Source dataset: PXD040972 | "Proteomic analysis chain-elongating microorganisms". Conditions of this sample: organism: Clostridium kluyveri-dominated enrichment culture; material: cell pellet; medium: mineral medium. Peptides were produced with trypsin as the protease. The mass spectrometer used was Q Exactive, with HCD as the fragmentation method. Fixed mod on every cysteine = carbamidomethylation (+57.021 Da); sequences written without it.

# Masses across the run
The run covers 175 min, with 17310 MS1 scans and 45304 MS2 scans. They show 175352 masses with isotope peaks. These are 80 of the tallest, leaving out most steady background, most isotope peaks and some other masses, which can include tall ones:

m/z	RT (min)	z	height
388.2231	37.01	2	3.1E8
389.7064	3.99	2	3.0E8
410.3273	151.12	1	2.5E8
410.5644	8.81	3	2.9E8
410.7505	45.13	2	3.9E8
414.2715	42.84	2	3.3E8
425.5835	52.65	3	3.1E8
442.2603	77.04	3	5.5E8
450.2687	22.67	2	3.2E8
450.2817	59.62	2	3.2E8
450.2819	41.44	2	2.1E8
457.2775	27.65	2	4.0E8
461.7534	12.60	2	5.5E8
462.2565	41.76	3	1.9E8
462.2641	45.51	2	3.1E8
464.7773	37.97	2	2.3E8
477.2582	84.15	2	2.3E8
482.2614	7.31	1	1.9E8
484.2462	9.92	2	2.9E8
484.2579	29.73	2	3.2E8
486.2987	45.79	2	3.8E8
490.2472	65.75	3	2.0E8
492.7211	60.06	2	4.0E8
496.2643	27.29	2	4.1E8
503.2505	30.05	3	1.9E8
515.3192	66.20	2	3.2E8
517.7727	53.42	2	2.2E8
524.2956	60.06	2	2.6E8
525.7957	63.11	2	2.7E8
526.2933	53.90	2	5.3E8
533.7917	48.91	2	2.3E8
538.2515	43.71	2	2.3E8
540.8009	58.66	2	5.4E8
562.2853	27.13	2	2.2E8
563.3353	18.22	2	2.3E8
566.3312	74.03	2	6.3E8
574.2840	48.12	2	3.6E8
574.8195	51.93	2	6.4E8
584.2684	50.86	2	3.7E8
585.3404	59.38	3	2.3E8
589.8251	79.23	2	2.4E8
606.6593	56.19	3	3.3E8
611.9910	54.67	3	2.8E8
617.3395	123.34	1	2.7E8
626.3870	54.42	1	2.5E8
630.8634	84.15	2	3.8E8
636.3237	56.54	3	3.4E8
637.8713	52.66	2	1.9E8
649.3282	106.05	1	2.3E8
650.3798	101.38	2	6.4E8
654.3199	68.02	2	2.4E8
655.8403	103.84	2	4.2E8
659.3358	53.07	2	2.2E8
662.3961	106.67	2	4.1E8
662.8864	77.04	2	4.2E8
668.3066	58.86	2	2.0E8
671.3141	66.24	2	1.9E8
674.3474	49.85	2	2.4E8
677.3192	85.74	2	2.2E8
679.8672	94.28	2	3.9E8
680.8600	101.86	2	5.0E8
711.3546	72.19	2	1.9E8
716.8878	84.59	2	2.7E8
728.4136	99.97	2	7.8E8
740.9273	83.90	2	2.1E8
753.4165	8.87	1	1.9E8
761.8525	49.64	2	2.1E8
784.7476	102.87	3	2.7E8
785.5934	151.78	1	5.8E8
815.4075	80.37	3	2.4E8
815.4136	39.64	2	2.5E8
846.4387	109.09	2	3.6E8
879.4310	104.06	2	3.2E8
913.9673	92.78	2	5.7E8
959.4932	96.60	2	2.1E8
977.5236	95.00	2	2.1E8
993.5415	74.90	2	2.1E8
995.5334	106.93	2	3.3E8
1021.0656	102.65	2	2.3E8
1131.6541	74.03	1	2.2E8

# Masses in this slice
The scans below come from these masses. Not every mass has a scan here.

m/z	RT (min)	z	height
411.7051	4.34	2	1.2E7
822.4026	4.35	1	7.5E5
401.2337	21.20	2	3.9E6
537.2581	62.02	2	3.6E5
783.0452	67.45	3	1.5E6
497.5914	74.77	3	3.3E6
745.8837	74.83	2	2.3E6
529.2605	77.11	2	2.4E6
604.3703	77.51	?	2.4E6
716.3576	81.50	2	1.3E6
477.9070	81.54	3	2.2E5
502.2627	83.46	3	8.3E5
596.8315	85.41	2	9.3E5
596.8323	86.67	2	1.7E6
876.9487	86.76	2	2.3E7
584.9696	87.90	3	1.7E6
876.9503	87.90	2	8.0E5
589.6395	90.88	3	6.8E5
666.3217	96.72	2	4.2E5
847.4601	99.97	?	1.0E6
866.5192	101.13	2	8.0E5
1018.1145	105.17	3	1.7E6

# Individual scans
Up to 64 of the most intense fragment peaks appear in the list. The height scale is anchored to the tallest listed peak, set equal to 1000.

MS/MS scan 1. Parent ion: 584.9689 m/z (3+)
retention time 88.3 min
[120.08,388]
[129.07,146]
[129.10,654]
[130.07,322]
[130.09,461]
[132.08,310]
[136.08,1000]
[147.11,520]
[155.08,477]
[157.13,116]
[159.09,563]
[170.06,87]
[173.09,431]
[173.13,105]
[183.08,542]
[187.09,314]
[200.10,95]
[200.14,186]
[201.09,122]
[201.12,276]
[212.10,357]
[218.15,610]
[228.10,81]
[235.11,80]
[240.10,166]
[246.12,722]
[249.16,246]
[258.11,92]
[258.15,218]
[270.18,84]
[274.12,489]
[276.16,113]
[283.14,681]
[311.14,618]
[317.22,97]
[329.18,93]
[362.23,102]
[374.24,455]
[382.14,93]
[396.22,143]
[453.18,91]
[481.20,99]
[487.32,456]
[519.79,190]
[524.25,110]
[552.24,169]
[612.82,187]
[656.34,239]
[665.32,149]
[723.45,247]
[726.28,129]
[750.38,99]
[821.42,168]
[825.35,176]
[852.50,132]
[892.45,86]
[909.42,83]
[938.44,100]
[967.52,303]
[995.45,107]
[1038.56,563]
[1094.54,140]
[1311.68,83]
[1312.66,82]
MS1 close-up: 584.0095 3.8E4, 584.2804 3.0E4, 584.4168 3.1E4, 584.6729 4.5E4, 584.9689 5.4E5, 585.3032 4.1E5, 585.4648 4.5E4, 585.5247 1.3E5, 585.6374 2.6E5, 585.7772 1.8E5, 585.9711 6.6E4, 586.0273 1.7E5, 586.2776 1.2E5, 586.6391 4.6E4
Peptide: EAGAISWADEHVIGVAK (prob. 0.99)
Fragment annotation:
  129.07 internal AG
  129.10 y1-H2O
  130.09 y1-NH3
  147.11 y1
  159.09 imm W
  173.09 a2
  183.08 b2-H2O
  200.10 internal AGA
  200.14 y2-H2O
  201.09 b2
  201.12 y2-NH3
  218.15 y2
  240.10 b3-H2O
  246.12 internal SW-CO
  258.11 b3
  270.18 internal VIG
  274.12 internal SW
  311.14 b4-H2O
  317.22 y3
  329.18 internal GAIS
  362.23 y7++
  374.24 y4
  382.14 internal DEH
  453.18 internal ADEH
  481.20 internal DEHV
  487.32 y5
  519.79 y10++
  612.82 y11++
  656.34 y12++
  723.45 y7
  852.50 y8
  967.52 y9
  1038.56 y10
  1311.68 y12

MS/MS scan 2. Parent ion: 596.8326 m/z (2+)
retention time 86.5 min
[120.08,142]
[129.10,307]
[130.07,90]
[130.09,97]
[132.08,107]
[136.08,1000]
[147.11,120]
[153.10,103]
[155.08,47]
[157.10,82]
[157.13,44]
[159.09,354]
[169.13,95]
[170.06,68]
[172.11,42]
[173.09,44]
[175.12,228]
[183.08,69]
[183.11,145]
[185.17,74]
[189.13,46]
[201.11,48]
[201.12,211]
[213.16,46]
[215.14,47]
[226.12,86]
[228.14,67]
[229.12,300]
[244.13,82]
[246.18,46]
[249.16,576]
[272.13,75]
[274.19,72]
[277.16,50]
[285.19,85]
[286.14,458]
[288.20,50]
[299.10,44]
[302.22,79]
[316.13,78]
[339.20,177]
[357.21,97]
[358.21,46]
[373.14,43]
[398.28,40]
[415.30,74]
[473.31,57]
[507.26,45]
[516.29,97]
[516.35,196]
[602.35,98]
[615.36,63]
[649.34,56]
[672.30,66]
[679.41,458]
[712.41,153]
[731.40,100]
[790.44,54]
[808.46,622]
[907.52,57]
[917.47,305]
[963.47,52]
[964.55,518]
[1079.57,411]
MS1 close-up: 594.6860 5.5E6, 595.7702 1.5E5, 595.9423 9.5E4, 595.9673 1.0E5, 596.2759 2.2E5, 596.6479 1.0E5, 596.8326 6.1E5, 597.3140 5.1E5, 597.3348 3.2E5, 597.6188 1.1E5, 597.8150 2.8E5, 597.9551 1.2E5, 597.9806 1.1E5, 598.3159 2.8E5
Peptide: IDGVEYTILR[Methyl] (prob. 0.85)
Fragment annotation:
  129.10 internal GV-CO
  136.08 imm Y
  157.10 internal GV
  172.11 y1-NH3
  189.13 y1
  201.12 a2
  215.14 internal TI
  229.12 b2
  272.13 internal DGV
  285.19 y2-NH3
  286.14 b3
  302.22 y2
  398.28 y3-NH3
  415.30 y3
  516.35 y4
  679.41 y5
  790.44 y6-H2O
  808.46 y6
  907.52 y7
  964.55 y8
  1079.57 y9

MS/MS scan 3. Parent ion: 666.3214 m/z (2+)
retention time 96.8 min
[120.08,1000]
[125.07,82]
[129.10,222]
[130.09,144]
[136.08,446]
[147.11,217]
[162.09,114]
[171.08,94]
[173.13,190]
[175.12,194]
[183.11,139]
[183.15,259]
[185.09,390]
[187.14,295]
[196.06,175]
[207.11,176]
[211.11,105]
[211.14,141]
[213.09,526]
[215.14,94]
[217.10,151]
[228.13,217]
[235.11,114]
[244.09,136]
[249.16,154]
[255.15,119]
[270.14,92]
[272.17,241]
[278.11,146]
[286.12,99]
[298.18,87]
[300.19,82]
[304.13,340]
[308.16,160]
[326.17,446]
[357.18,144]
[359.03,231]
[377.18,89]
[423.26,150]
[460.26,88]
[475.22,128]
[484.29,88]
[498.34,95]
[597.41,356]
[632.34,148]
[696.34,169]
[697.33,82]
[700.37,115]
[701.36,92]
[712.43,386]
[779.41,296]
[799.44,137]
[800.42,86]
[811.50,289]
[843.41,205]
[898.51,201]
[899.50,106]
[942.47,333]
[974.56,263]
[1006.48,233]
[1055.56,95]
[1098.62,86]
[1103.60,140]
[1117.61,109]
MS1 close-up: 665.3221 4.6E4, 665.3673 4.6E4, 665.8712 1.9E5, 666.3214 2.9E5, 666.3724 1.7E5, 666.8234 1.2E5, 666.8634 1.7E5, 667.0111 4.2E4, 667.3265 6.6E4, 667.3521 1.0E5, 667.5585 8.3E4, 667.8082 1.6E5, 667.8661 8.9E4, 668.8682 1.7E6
Peptide: DPIYFATM[Oxidation]MVK (prob. 0.55) / DPIYFATMM[Oxidation]VK (prob. 0.45)
Too few site-determining ions to place the modification firmly.
Fragment annotation (first sequence):
  120.08 imm F
  129.10 y1-H2O
  130.09 y1-NH3
  136.08 imm Y
  147.11 y1
  185.09 a2
  213.09 b2
  298.18 a3
  308.16 b3-H2O
  326.17 b3
  460.26 y4-CH4SO
  632.34 y6-CH4SO
  696.34 y6
  779.41 y7-CH4SO
  843.41 y7
  942.47 y8-CH4SO
  1006.48 y8
  1055.56 y9-CH4SO

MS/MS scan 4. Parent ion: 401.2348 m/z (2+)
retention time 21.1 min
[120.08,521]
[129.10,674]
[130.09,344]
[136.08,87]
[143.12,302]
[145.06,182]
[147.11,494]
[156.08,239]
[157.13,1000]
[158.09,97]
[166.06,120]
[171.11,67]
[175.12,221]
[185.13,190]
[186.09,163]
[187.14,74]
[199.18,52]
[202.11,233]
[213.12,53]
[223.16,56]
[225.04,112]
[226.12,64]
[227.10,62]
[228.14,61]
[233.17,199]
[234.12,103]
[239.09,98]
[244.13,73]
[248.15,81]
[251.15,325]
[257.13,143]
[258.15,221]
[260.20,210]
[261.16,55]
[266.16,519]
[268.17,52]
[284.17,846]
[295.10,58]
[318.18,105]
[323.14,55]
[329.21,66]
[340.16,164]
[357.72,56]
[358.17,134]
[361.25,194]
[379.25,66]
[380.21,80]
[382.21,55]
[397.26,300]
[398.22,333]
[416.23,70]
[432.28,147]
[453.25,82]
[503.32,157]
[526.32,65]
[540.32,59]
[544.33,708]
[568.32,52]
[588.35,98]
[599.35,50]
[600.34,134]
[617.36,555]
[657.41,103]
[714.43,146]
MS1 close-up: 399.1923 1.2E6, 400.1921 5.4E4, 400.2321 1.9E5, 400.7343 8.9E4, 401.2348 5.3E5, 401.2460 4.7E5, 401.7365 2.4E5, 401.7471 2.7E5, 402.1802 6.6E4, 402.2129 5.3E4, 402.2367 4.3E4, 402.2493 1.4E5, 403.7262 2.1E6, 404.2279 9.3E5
Peptide: SGLFIHK (prob. 0.99)
Fragment annotation:
  120.08 imm F
  129.10 y1-H2O
  130.09 y1-NH3
  145.06 b2
  147.11 y1
  258.15 b3
  266.16 y2-H2O
  284.17 y2
  318.18 internal GLF
  329.21 y5++
  357.72 y6++
  379.25 y3-H2O
  397.26 y3
  398.22 internal FIH
  526.32 y4-H2O
  544.33 y4
  657.41 y5
  714.43 y6

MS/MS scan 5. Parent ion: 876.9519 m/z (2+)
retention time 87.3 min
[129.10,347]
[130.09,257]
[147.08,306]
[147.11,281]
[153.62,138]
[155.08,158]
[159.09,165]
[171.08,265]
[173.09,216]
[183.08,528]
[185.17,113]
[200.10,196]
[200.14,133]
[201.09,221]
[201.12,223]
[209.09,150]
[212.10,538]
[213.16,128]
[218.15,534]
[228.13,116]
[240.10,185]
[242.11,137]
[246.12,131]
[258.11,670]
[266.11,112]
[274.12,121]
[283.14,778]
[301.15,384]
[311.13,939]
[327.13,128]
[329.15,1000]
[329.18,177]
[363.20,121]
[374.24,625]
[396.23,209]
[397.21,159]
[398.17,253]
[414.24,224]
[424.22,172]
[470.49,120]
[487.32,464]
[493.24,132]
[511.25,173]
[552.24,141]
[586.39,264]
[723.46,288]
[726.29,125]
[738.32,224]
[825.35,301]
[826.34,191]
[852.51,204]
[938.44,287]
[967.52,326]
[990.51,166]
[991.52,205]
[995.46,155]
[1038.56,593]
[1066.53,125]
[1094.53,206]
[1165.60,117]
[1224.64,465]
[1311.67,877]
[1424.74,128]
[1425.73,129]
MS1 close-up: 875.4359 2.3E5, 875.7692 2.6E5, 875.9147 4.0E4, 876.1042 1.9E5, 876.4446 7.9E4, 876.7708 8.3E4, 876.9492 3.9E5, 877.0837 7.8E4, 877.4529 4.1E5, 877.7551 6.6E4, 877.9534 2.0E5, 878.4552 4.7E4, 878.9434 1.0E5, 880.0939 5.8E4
The same neutral mass as scan 1, at another charge. Shared peaks include scan 1's y1, y2, y4, y5, y7, y9, y10 and y12.
Peptide: EAGAISWADEHVIGVAK (prob. 0.99)
Fragment annotation:
  129.10 y1-H2O
  130.09 y1-NH3
  147.11 y1
  159.09 imm W
  173.09 a2
  183.08 b2-H2O
  185.17 internal VI-CO
  200.10 internal AGA
  200.14 y2-H2O
  201.09 b2
  201.12 y2-NH3
  213.16 internal VI
  218.15 y2
  228.13 internal GVA
  240.10 b3-H2O
  246.12 internal SW-CO
  258.11 b3
  274.12 internal SW
  301.15 a4
  311.13 b4-H2O
  329.15 b4
  329.18 internal GAIS
  374.24 y4
  424.22 b5-H2O
  487.32 y5
  511.25 b6-H2O
  586.39 y6
  723.46 y7
  967.52 y9
  1038.56 y10
  1224.64 y11
  1311.67 y12
  1424.74 y13
  1425.73 y13 isotope

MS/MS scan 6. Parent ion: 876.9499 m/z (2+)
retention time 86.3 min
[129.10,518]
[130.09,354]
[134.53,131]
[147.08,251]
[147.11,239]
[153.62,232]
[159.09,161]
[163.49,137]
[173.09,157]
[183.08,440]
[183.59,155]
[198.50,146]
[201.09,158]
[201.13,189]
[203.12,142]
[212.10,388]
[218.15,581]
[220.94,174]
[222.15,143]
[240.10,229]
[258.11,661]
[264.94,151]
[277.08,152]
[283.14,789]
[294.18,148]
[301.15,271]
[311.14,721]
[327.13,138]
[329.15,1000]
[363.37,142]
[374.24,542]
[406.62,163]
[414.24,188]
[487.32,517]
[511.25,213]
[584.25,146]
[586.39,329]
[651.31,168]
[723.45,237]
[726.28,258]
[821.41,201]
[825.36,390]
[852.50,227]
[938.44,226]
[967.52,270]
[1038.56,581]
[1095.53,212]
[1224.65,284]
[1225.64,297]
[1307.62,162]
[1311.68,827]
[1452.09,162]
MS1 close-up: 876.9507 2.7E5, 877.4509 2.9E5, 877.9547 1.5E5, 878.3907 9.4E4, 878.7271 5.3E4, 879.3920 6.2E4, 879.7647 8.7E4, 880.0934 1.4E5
The same neutral mass as scan 1, in a different charge state, but 2 min earlier. The peaks in common include that scan's y2, y4, y5, y7, y8, y9, y10 and y12.
Peptide: EAGAISWADEHVIGVAK (prob. 0.99)
Fragment annotation:
  129.10 y1-H2O
  130.09 y1-NH3
  147.11 y1
  159.09 imm W
  173.09 a2
  183.08 b2-H2O
  201.09 b2
  201.13 y2-NH3
  218.15 y2
  240.10 b3-H2O
  258.11 b3
  301.15 a4
  311.14 b4-H2O
  329.15 b4
  374.24 y4
  487.32 y5
  511.25 b6-H2O
  586.39 y6
  723.45 y7
  852.50 y8
  967.52 y9
  1038.56 y10
  1224.65 y11
  1311.68 y12

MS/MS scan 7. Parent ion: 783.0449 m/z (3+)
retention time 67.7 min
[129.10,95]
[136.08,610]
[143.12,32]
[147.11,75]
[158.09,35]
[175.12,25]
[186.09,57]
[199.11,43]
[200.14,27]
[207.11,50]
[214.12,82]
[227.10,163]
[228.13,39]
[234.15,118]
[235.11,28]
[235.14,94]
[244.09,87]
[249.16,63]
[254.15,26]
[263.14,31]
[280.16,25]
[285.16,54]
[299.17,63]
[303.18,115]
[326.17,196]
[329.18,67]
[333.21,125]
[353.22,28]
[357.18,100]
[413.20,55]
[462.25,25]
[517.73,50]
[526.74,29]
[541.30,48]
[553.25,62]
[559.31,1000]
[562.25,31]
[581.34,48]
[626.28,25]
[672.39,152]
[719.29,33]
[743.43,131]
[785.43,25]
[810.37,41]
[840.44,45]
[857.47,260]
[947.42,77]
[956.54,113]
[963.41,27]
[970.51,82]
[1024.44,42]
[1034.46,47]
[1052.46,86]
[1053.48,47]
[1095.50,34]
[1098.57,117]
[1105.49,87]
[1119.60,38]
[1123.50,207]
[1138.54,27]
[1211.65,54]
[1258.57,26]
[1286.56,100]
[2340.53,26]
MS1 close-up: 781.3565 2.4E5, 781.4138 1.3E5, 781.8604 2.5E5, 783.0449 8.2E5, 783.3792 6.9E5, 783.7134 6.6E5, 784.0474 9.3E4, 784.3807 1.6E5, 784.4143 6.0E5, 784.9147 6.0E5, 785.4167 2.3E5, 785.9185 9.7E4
Peptide: unknown

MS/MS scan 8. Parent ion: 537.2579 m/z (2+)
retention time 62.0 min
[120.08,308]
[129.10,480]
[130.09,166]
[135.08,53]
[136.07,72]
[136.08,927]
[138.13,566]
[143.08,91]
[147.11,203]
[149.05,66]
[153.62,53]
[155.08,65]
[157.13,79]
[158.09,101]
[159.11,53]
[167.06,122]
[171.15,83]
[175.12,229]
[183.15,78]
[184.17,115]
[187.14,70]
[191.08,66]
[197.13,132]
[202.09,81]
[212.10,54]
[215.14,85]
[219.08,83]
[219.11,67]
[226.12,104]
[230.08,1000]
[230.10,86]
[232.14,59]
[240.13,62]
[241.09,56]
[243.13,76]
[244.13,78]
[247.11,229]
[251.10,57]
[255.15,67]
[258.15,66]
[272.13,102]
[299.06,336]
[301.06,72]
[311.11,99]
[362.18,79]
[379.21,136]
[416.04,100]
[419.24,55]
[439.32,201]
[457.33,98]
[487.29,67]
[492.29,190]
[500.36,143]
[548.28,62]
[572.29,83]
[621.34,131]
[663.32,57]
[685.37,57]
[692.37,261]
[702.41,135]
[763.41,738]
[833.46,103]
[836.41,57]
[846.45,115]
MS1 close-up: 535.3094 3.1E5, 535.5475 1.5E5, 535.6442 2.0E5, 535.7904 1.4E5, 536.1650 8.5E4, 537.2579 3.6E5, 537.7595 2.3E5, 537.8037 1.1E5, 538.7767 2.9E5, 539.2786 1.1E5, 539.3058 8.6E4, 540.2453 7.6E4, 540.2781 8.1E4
Peptide: YM[Oxidation]AAELFGR (prob. 0.99)
Fragment annotation:
  120.08 imm F
  136.08 imm Y
  158.09 y1-NH3
  175.12 y1
  232.14 y2
  247.11 b2-CH4SO
  272.13 internal AAE
  311.11 b2
  362.18 y3-NH3
  379.21 y3
  492.29 y4
  621.34 y5
  692.37 y6
  763.41 y7

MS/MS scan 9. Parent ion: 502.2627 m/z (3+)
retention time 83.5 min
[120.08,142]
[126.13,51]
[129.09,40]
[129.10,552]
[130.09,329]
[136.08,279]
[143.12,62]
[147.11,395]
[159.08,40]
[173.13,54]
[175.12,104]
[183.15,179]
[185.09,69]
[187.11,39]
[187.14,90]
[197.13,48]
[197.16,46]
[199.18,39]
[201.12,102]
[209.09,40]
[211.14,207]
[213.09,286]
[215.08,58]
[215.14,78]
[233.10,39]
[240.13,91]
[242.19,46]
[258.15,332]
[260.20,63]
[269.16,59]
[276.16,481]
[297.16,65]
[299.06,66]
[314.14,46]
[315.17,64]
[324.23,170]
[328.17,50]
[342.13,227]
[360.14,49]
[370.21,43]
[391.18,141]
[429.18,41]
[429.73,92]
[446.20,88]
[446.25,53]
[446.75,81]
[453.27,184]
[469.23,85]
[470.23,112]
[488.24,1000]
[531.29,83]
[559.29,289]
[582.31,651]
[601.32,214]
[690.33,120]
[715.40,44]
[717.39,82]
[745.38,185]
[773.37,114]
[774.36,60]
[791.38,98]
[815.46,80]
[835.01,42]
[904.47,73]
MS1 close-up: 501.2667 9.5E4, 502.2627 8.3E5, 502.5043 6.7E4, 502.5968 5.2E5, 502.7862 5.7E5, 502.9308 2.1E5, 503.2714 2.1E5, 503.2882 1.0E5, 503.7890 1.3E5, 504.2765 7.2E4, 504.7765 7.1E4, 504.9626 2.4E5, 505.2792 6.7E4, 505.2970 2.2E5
Peptide: unknown

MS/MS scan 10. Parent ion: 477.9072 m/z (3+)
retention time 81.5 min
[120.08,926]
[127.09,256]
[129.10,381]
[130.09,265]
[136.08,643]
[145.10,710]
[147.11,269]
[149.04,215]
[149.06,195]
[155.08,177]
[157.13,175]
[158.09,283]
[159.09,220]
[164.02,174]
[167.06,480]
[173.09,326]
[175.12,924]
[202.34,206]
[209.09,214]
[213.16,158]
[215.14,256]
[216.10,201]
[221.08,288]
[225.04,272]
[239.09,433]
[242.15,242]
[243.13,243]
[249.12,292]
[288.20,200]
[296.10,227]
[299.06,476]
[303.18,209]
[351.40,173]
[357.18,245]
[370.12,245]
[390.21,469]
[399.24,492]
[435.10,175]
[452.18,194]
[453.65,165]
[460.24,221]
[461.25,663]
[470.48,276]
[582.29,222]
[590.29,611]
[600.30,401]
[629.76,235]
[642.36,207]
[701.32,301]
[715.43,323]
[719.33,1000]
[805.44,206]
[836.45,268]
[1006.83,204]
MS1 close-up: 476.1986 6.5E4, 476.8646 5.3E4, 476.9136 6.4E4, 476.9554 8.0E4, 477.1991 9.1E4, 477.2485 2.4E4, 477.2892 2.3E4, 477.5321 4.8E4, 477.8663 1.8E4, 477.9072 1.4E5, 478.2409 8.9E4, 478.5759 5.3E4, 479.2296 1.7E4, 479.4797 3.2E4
Peptide: TALENAIEEASQR (prob. 0.99)
Fragment annotation:
  145.10 a2
  155.08 b2-H2O
  158.09 y1-NH3
  173.09 b2
  175.12 y1
  303.18 y2
  357.18 internal LEN
  390.21 y3
  461.25 y4
  582.29 b6-H2O
  590.29 y5
  600.30 b6
  701.32 y6-H2O
  719.33 y6

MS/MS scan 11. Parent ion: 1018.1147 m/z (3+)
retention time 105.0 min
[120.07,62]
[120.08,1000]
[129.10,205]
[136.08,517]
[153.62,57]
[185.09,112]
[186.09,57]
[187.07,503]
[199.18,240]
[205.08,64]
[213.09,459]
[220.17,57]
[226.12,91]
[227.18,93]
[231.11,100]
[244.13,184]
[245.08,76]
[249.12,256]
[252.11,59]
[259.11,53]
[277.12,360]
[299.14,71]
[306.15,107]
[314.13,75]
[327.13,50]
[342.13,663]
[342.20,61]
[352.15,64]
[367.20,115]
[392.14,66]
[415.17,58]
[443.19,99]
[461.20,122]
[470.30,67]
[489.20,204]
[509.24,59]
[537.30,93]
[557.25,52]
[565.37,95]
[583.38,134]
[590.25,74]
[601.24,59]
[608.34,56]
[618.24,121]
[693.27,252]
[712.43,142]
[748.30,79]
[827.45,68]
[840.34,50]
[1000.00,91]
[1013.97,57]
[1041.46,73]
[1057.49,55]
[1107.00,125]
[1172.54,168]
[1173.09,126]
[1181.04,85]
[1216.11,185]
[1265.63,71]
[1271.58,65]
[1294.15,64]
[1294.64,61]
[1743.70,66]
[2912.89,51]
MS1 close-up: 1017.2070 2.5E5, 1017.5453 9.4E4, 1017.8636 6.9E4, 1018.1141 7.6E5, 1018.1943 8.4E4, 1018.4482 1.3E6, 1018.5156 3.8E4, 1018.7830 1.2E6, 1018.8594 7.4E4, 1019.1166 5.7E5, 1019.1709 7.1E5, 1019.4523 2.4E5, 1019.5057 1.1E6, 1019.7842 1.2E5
Peptide: LIDKLEDDDDVQNVYHNADFPDEFEG (prob. 0.99)
Fragment annotation:
  120.08 imm F
  136.08 imm Y
  185.09 internal PD-CO
  186.09 internal NA
  187.07 y2-H2O
  199.18 a2
  205.08 y2
  213.09 internal PD
  227.18 b2
  244.13 internal DK
  245.08 internal ED
  249.12 internal EF-CO
  252.11 internal HN
  259.11 internal EF-H2O
  277.12 internal EF
  342.13 internal PDE
  342.20 b3
  352.15 y3
  392.14 internal DEF
  415.17 internal YHN
  470.30 b4
  489.20 internal FPDE
  565.37 b5-H2O
  583.38 b5
  618.24 internal PDEFE
  693.27 y6
  712.43 b6
  827.45 b7
  840.34 y7
  1013.97 b17++
  1107.00 b19++
  1172.54 b10

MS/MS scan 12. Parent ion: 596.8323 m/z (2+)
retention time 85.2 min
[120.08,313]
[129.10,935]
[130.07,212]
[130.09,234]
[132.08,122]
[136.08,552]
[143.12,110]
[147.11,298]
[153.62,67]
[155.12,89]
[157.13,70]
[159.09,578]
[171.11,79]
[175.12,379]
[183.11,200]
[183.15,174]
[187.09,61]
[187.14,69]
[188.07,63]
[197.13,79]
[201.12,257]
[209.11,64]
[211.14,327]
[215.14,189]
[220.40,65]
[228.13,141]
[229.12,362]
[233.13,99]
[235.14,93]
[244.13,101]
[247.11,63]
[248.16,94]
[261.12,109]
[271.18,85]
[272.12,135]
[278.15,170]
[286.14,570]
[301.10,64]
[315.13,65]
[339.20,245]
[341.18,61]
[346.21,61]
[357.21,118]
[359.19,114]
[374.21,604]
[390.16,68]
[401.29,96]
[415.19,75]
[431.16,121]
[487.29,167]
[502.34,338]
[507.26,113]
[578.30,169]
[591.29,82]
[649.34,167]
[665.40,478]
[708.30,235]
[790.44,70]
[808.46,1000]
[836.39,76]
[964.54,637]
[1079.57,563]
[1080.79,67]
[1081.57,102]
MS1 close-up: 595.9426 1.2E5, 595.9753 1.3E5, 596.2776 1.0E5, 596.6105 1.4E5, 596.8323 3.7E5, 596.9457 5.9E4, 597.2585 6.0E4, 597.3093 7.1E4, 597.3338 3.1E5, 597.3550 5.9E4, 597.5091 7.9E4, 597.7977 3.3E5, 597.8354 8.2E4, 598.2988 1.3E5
Same precursor as scan 2. A modification may sit on another residue here, which would move the fragments between the two sites. Shared peaks include scan 2's b2, b3, y6, y8 and y9.
Peptide: IDGVE[Methyl]YTILR (prob. 0.90)
Fragment annotation:
  136.08 imm Y
  175.12 y1
  201.12 a2
  229.12 b2
  271.18 y2-NH3
  272.12 internal DGV
  286.14 b3
  401.29 y3
  502.34 y4
  665.40 y5
  790.44 y6-H2O
  808.46 y6
  964.54 y8
  1079.57 y9

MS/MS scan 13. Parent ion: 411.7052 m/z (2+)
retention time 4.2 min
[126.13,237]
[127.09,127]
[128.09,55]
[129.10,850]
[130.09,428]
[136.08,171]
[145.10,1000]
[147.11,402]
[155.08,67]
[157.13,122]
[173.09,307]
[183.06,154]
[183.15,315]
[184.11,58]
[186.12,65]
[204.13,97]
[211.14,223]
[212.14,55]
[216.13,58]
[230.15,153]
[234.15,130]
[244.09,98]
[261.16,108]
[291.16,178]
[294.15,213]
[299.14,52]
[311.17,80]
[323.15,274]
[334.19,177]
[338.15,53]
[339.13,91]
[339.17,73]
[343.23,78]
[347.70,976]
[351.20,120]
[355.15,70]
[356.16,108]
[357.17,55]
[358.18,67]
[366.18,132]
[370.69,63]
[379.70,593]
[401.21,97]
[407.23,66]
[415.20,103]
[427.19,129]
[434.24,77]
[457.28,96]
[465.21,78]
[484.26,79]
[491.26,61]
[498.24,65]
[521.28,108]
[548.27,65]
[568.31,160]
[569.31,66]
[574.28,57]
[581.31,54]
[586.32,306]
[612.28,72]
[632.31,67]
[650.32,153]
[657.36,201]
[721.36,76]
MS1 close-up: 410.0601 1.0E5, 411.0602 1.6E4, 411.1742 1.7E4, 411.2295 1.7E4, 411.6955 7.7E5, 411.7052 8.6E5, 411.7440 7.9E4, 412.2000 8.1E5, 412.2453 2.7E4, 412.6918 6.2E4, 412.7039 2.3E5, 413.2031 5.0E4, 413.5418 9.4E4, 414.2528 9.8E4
Peptide: TAENLM[Oxidation]K (prob. 0.99)
Fragment annotation:
  129.10 y1-H2O
  130.09 y1-NH3
  145.10 a2
  147.11 y1
  155.08 b2-H2O
  173.09 b2
  230.15 y2-CH4SO
  294.15 y2
  343.23 y3-CH4SO
  407.23 y3
  457.28 y4-CH4SO
  521.28 y4
  586.32 y5-CH4SO
  632.31 y5-H2O
  650.32 y5
  657.36 y6-CH4SO
  721.36 y6

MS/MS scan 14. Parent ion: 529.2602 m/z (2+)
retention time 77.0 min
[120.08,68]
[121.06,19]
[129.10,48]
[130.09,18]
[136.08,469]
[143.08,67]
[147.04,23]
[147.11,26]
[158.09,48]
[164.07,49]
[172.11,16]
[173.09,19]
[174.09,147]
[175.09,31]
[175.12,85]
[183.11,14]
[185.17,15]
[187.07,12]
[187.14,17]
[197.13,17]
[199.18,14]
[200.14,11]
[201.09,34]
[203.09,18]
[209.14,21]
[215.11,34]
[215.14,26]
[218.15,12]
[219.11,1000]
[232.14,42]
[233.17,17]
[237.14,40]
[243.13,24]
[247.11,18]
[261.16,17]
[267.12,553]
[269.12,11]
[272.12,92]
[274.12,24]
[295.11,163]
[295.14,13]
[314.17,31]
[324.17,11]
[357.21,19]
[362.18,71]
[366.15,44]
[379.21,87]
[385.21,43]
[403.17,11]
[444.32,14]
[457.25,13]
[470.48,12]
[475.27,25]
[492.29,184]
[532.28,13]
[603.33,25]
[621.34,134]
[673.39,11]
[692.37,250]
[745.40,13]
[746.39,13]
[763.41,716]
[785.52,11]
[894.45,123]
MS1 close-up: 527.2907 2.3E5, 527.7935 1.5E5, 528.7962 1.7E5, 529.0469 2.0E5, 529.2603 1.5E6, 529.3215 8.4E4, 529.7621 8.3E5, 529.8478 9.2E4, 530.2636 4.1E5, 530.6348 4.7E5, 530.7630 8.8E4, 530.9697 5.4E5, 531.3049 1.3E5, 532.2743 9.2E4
Against scan 8, the neutral mass is about 16.00 Da lighter. Shared peaks include scan 8's y1, y2, y3, y4, y5, y6 and y7. Moved by the same mass: scan 8's b2 to 295.11.
Peptide: YMAAELFGR (prob. 0.99)
Fragment annotation:
  120.08 imm F
  136.08 imm Y
  143.08 internal AA
  158.09 y1-NH3
  173.09 internal AE-CO
  175.09 internal MA-CO
  175.12 y1
  201.09 internal AE
  203.09 internal MA
  215.11 y2-NH3
  215.14 internal EL-CO
  232.14 y2
  233.17 internal LF-CO
  243.13 internal EL
  261.16 internal LF
  267.12 a2
  272.12 internal AAE
  274.12 internal MAA
  295.11 b2
  314.17 internal AEL
  362.18 y3-NH3
  366.15 b3
  379.21 y3
  385.21 internal AAEL
  403.17 internal MAAE
  475.27 y4-NH3
  492.29 y4
  603.33 y5-H2O
  621.34 y5
  692.37 y6
  745.40 y7-H2O
  746.39 y7-NH3
  763.41 y7
  894.45 y8

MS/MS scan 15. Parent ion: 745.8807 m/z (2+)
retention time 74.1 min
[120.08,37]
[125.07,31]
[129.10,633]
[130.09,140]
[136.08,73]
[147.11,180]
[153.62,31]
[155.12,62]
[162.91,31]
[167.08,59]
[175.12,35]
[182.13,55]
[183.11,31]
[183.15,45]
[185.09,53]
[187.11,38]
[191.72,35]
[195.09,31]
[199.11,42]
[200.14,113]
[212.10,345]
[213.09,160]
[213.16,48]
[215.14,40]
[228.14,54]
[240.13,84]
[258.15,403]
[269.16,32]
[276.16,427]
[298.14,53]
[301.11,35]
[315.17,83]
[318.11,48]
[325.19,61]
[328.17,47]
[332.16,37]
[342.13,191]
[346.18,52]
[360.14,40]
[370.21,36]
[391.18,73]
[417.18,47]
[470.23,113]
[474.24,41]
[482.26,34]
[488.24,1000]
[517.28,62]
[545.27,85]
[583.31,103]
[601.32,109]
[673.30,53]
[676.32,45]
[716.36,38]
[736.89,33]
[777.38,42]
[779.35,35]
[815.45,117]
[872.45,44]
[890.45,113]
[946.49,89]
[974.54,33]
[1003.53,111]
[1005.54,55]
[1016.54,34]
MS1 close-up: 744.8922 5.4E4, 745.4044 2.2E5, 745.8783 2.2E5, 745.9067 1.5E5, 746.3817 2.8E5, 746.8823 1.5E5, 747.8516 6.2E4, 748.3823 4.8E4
Peptide: KADMVMTLIPDEK (prob. 0.99)
Fragment annotation:
  129.10 y1-H2O
  130.09 y1-NH3
  147.11 y1
  182.13 b2-H2O
  183.11 b2-NH3
  185.09 internal PD-CO
  200.14 b2
  213.09 internal PD
  215.14 internal TL
  258.15 y2-H2O
  276.16 y2
  298.14 b3-NH3
  315.17 b3
  318.11 internal ADM
  328.17 internal MTL-H2O
  332.16 internal VMT
  342.13 internal PDE
  346.18 internal MTL
  391.18 y3
  417.18 internal ADMV
  470.23 y4-H2O
  488.24 y4
  517.28 a5
  545.27 b5
  583.31 y5-H2O
  601.32 y5
  676.32 b6
  815.45 y7
  890.45 b8
  946.49 y8
  1003.53 b9

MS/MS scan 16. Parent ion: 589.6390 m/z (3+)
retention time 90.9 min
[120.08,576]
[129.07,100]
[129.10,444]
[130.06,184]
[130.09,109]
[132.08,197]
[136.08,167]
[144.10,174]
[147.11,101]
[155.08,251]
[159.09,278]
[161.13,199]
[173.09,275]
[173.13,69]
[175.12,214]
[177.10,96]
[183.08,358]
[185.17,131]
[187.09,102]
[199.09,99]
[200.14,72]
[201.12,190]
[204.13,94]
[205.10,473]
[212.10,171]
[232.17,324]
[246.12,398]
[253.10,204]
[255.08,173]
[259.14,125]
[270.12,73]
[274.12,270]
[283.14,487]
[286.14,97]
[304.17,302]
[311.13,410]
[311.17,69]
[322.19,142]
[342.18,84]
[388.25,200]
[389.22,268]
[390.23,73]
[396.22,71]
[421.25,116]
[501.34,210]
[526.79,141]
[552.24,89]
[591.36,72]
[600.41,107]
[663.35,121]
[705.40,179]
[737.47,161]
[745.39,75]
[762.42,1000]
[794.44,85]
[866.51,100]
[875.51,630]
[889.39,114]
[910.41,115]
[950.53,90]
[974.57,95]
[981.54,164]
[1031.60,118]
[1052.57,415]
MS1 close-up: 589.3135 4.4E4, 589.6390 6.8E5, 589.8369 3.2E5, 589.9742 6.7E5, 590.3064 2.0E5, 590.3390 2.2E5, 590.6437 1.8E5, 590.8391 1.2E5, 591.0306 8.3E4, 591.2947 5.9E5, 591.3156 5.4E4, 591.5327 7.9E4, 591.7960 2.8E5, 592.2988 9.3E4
Peptide: unknown

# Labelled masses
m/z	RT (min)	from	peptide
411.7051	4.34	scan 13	TAENLM[Oxidation]K
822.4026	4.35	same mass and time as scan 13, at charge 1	TAENLM[Oxidation]K
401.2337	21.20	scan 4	SGLFIHK
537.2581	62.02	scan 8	YM[Oxidation]AAELFGR
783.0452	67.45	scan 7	unlabelled
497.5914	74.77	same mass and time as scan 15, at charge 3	KADMVMTLIPDEK
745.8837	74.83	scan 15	KADMVMTLIPDEK
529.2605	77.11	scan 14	YMAAELFGR
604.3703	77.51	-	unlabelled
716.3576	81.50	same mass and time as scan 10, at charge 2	TALENAIEEASQR
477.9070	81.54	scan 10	TALENAIEEASQR
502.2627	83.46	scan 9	unlabelled
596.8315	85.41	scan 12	IDGVE[Methyl]YTILR
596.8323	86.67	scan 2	IDGVEYTILR[Methyl]
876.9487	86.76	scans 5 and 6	EAGAISWADEHVIGVAK
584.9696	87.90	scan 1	EAGAISWADEHVIGVAK
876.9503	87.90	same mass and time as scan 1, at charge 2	EAGAISWADEHVIGVAK
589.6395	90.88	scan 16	unlabelled
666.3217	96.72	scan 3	DPIYFATM[Oxidation]MVK (site uncertain)
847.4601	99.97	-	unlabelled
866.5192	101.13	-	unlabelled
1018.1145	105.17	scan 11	LIDKLEDDDDVQNVYHNADFPDEFEG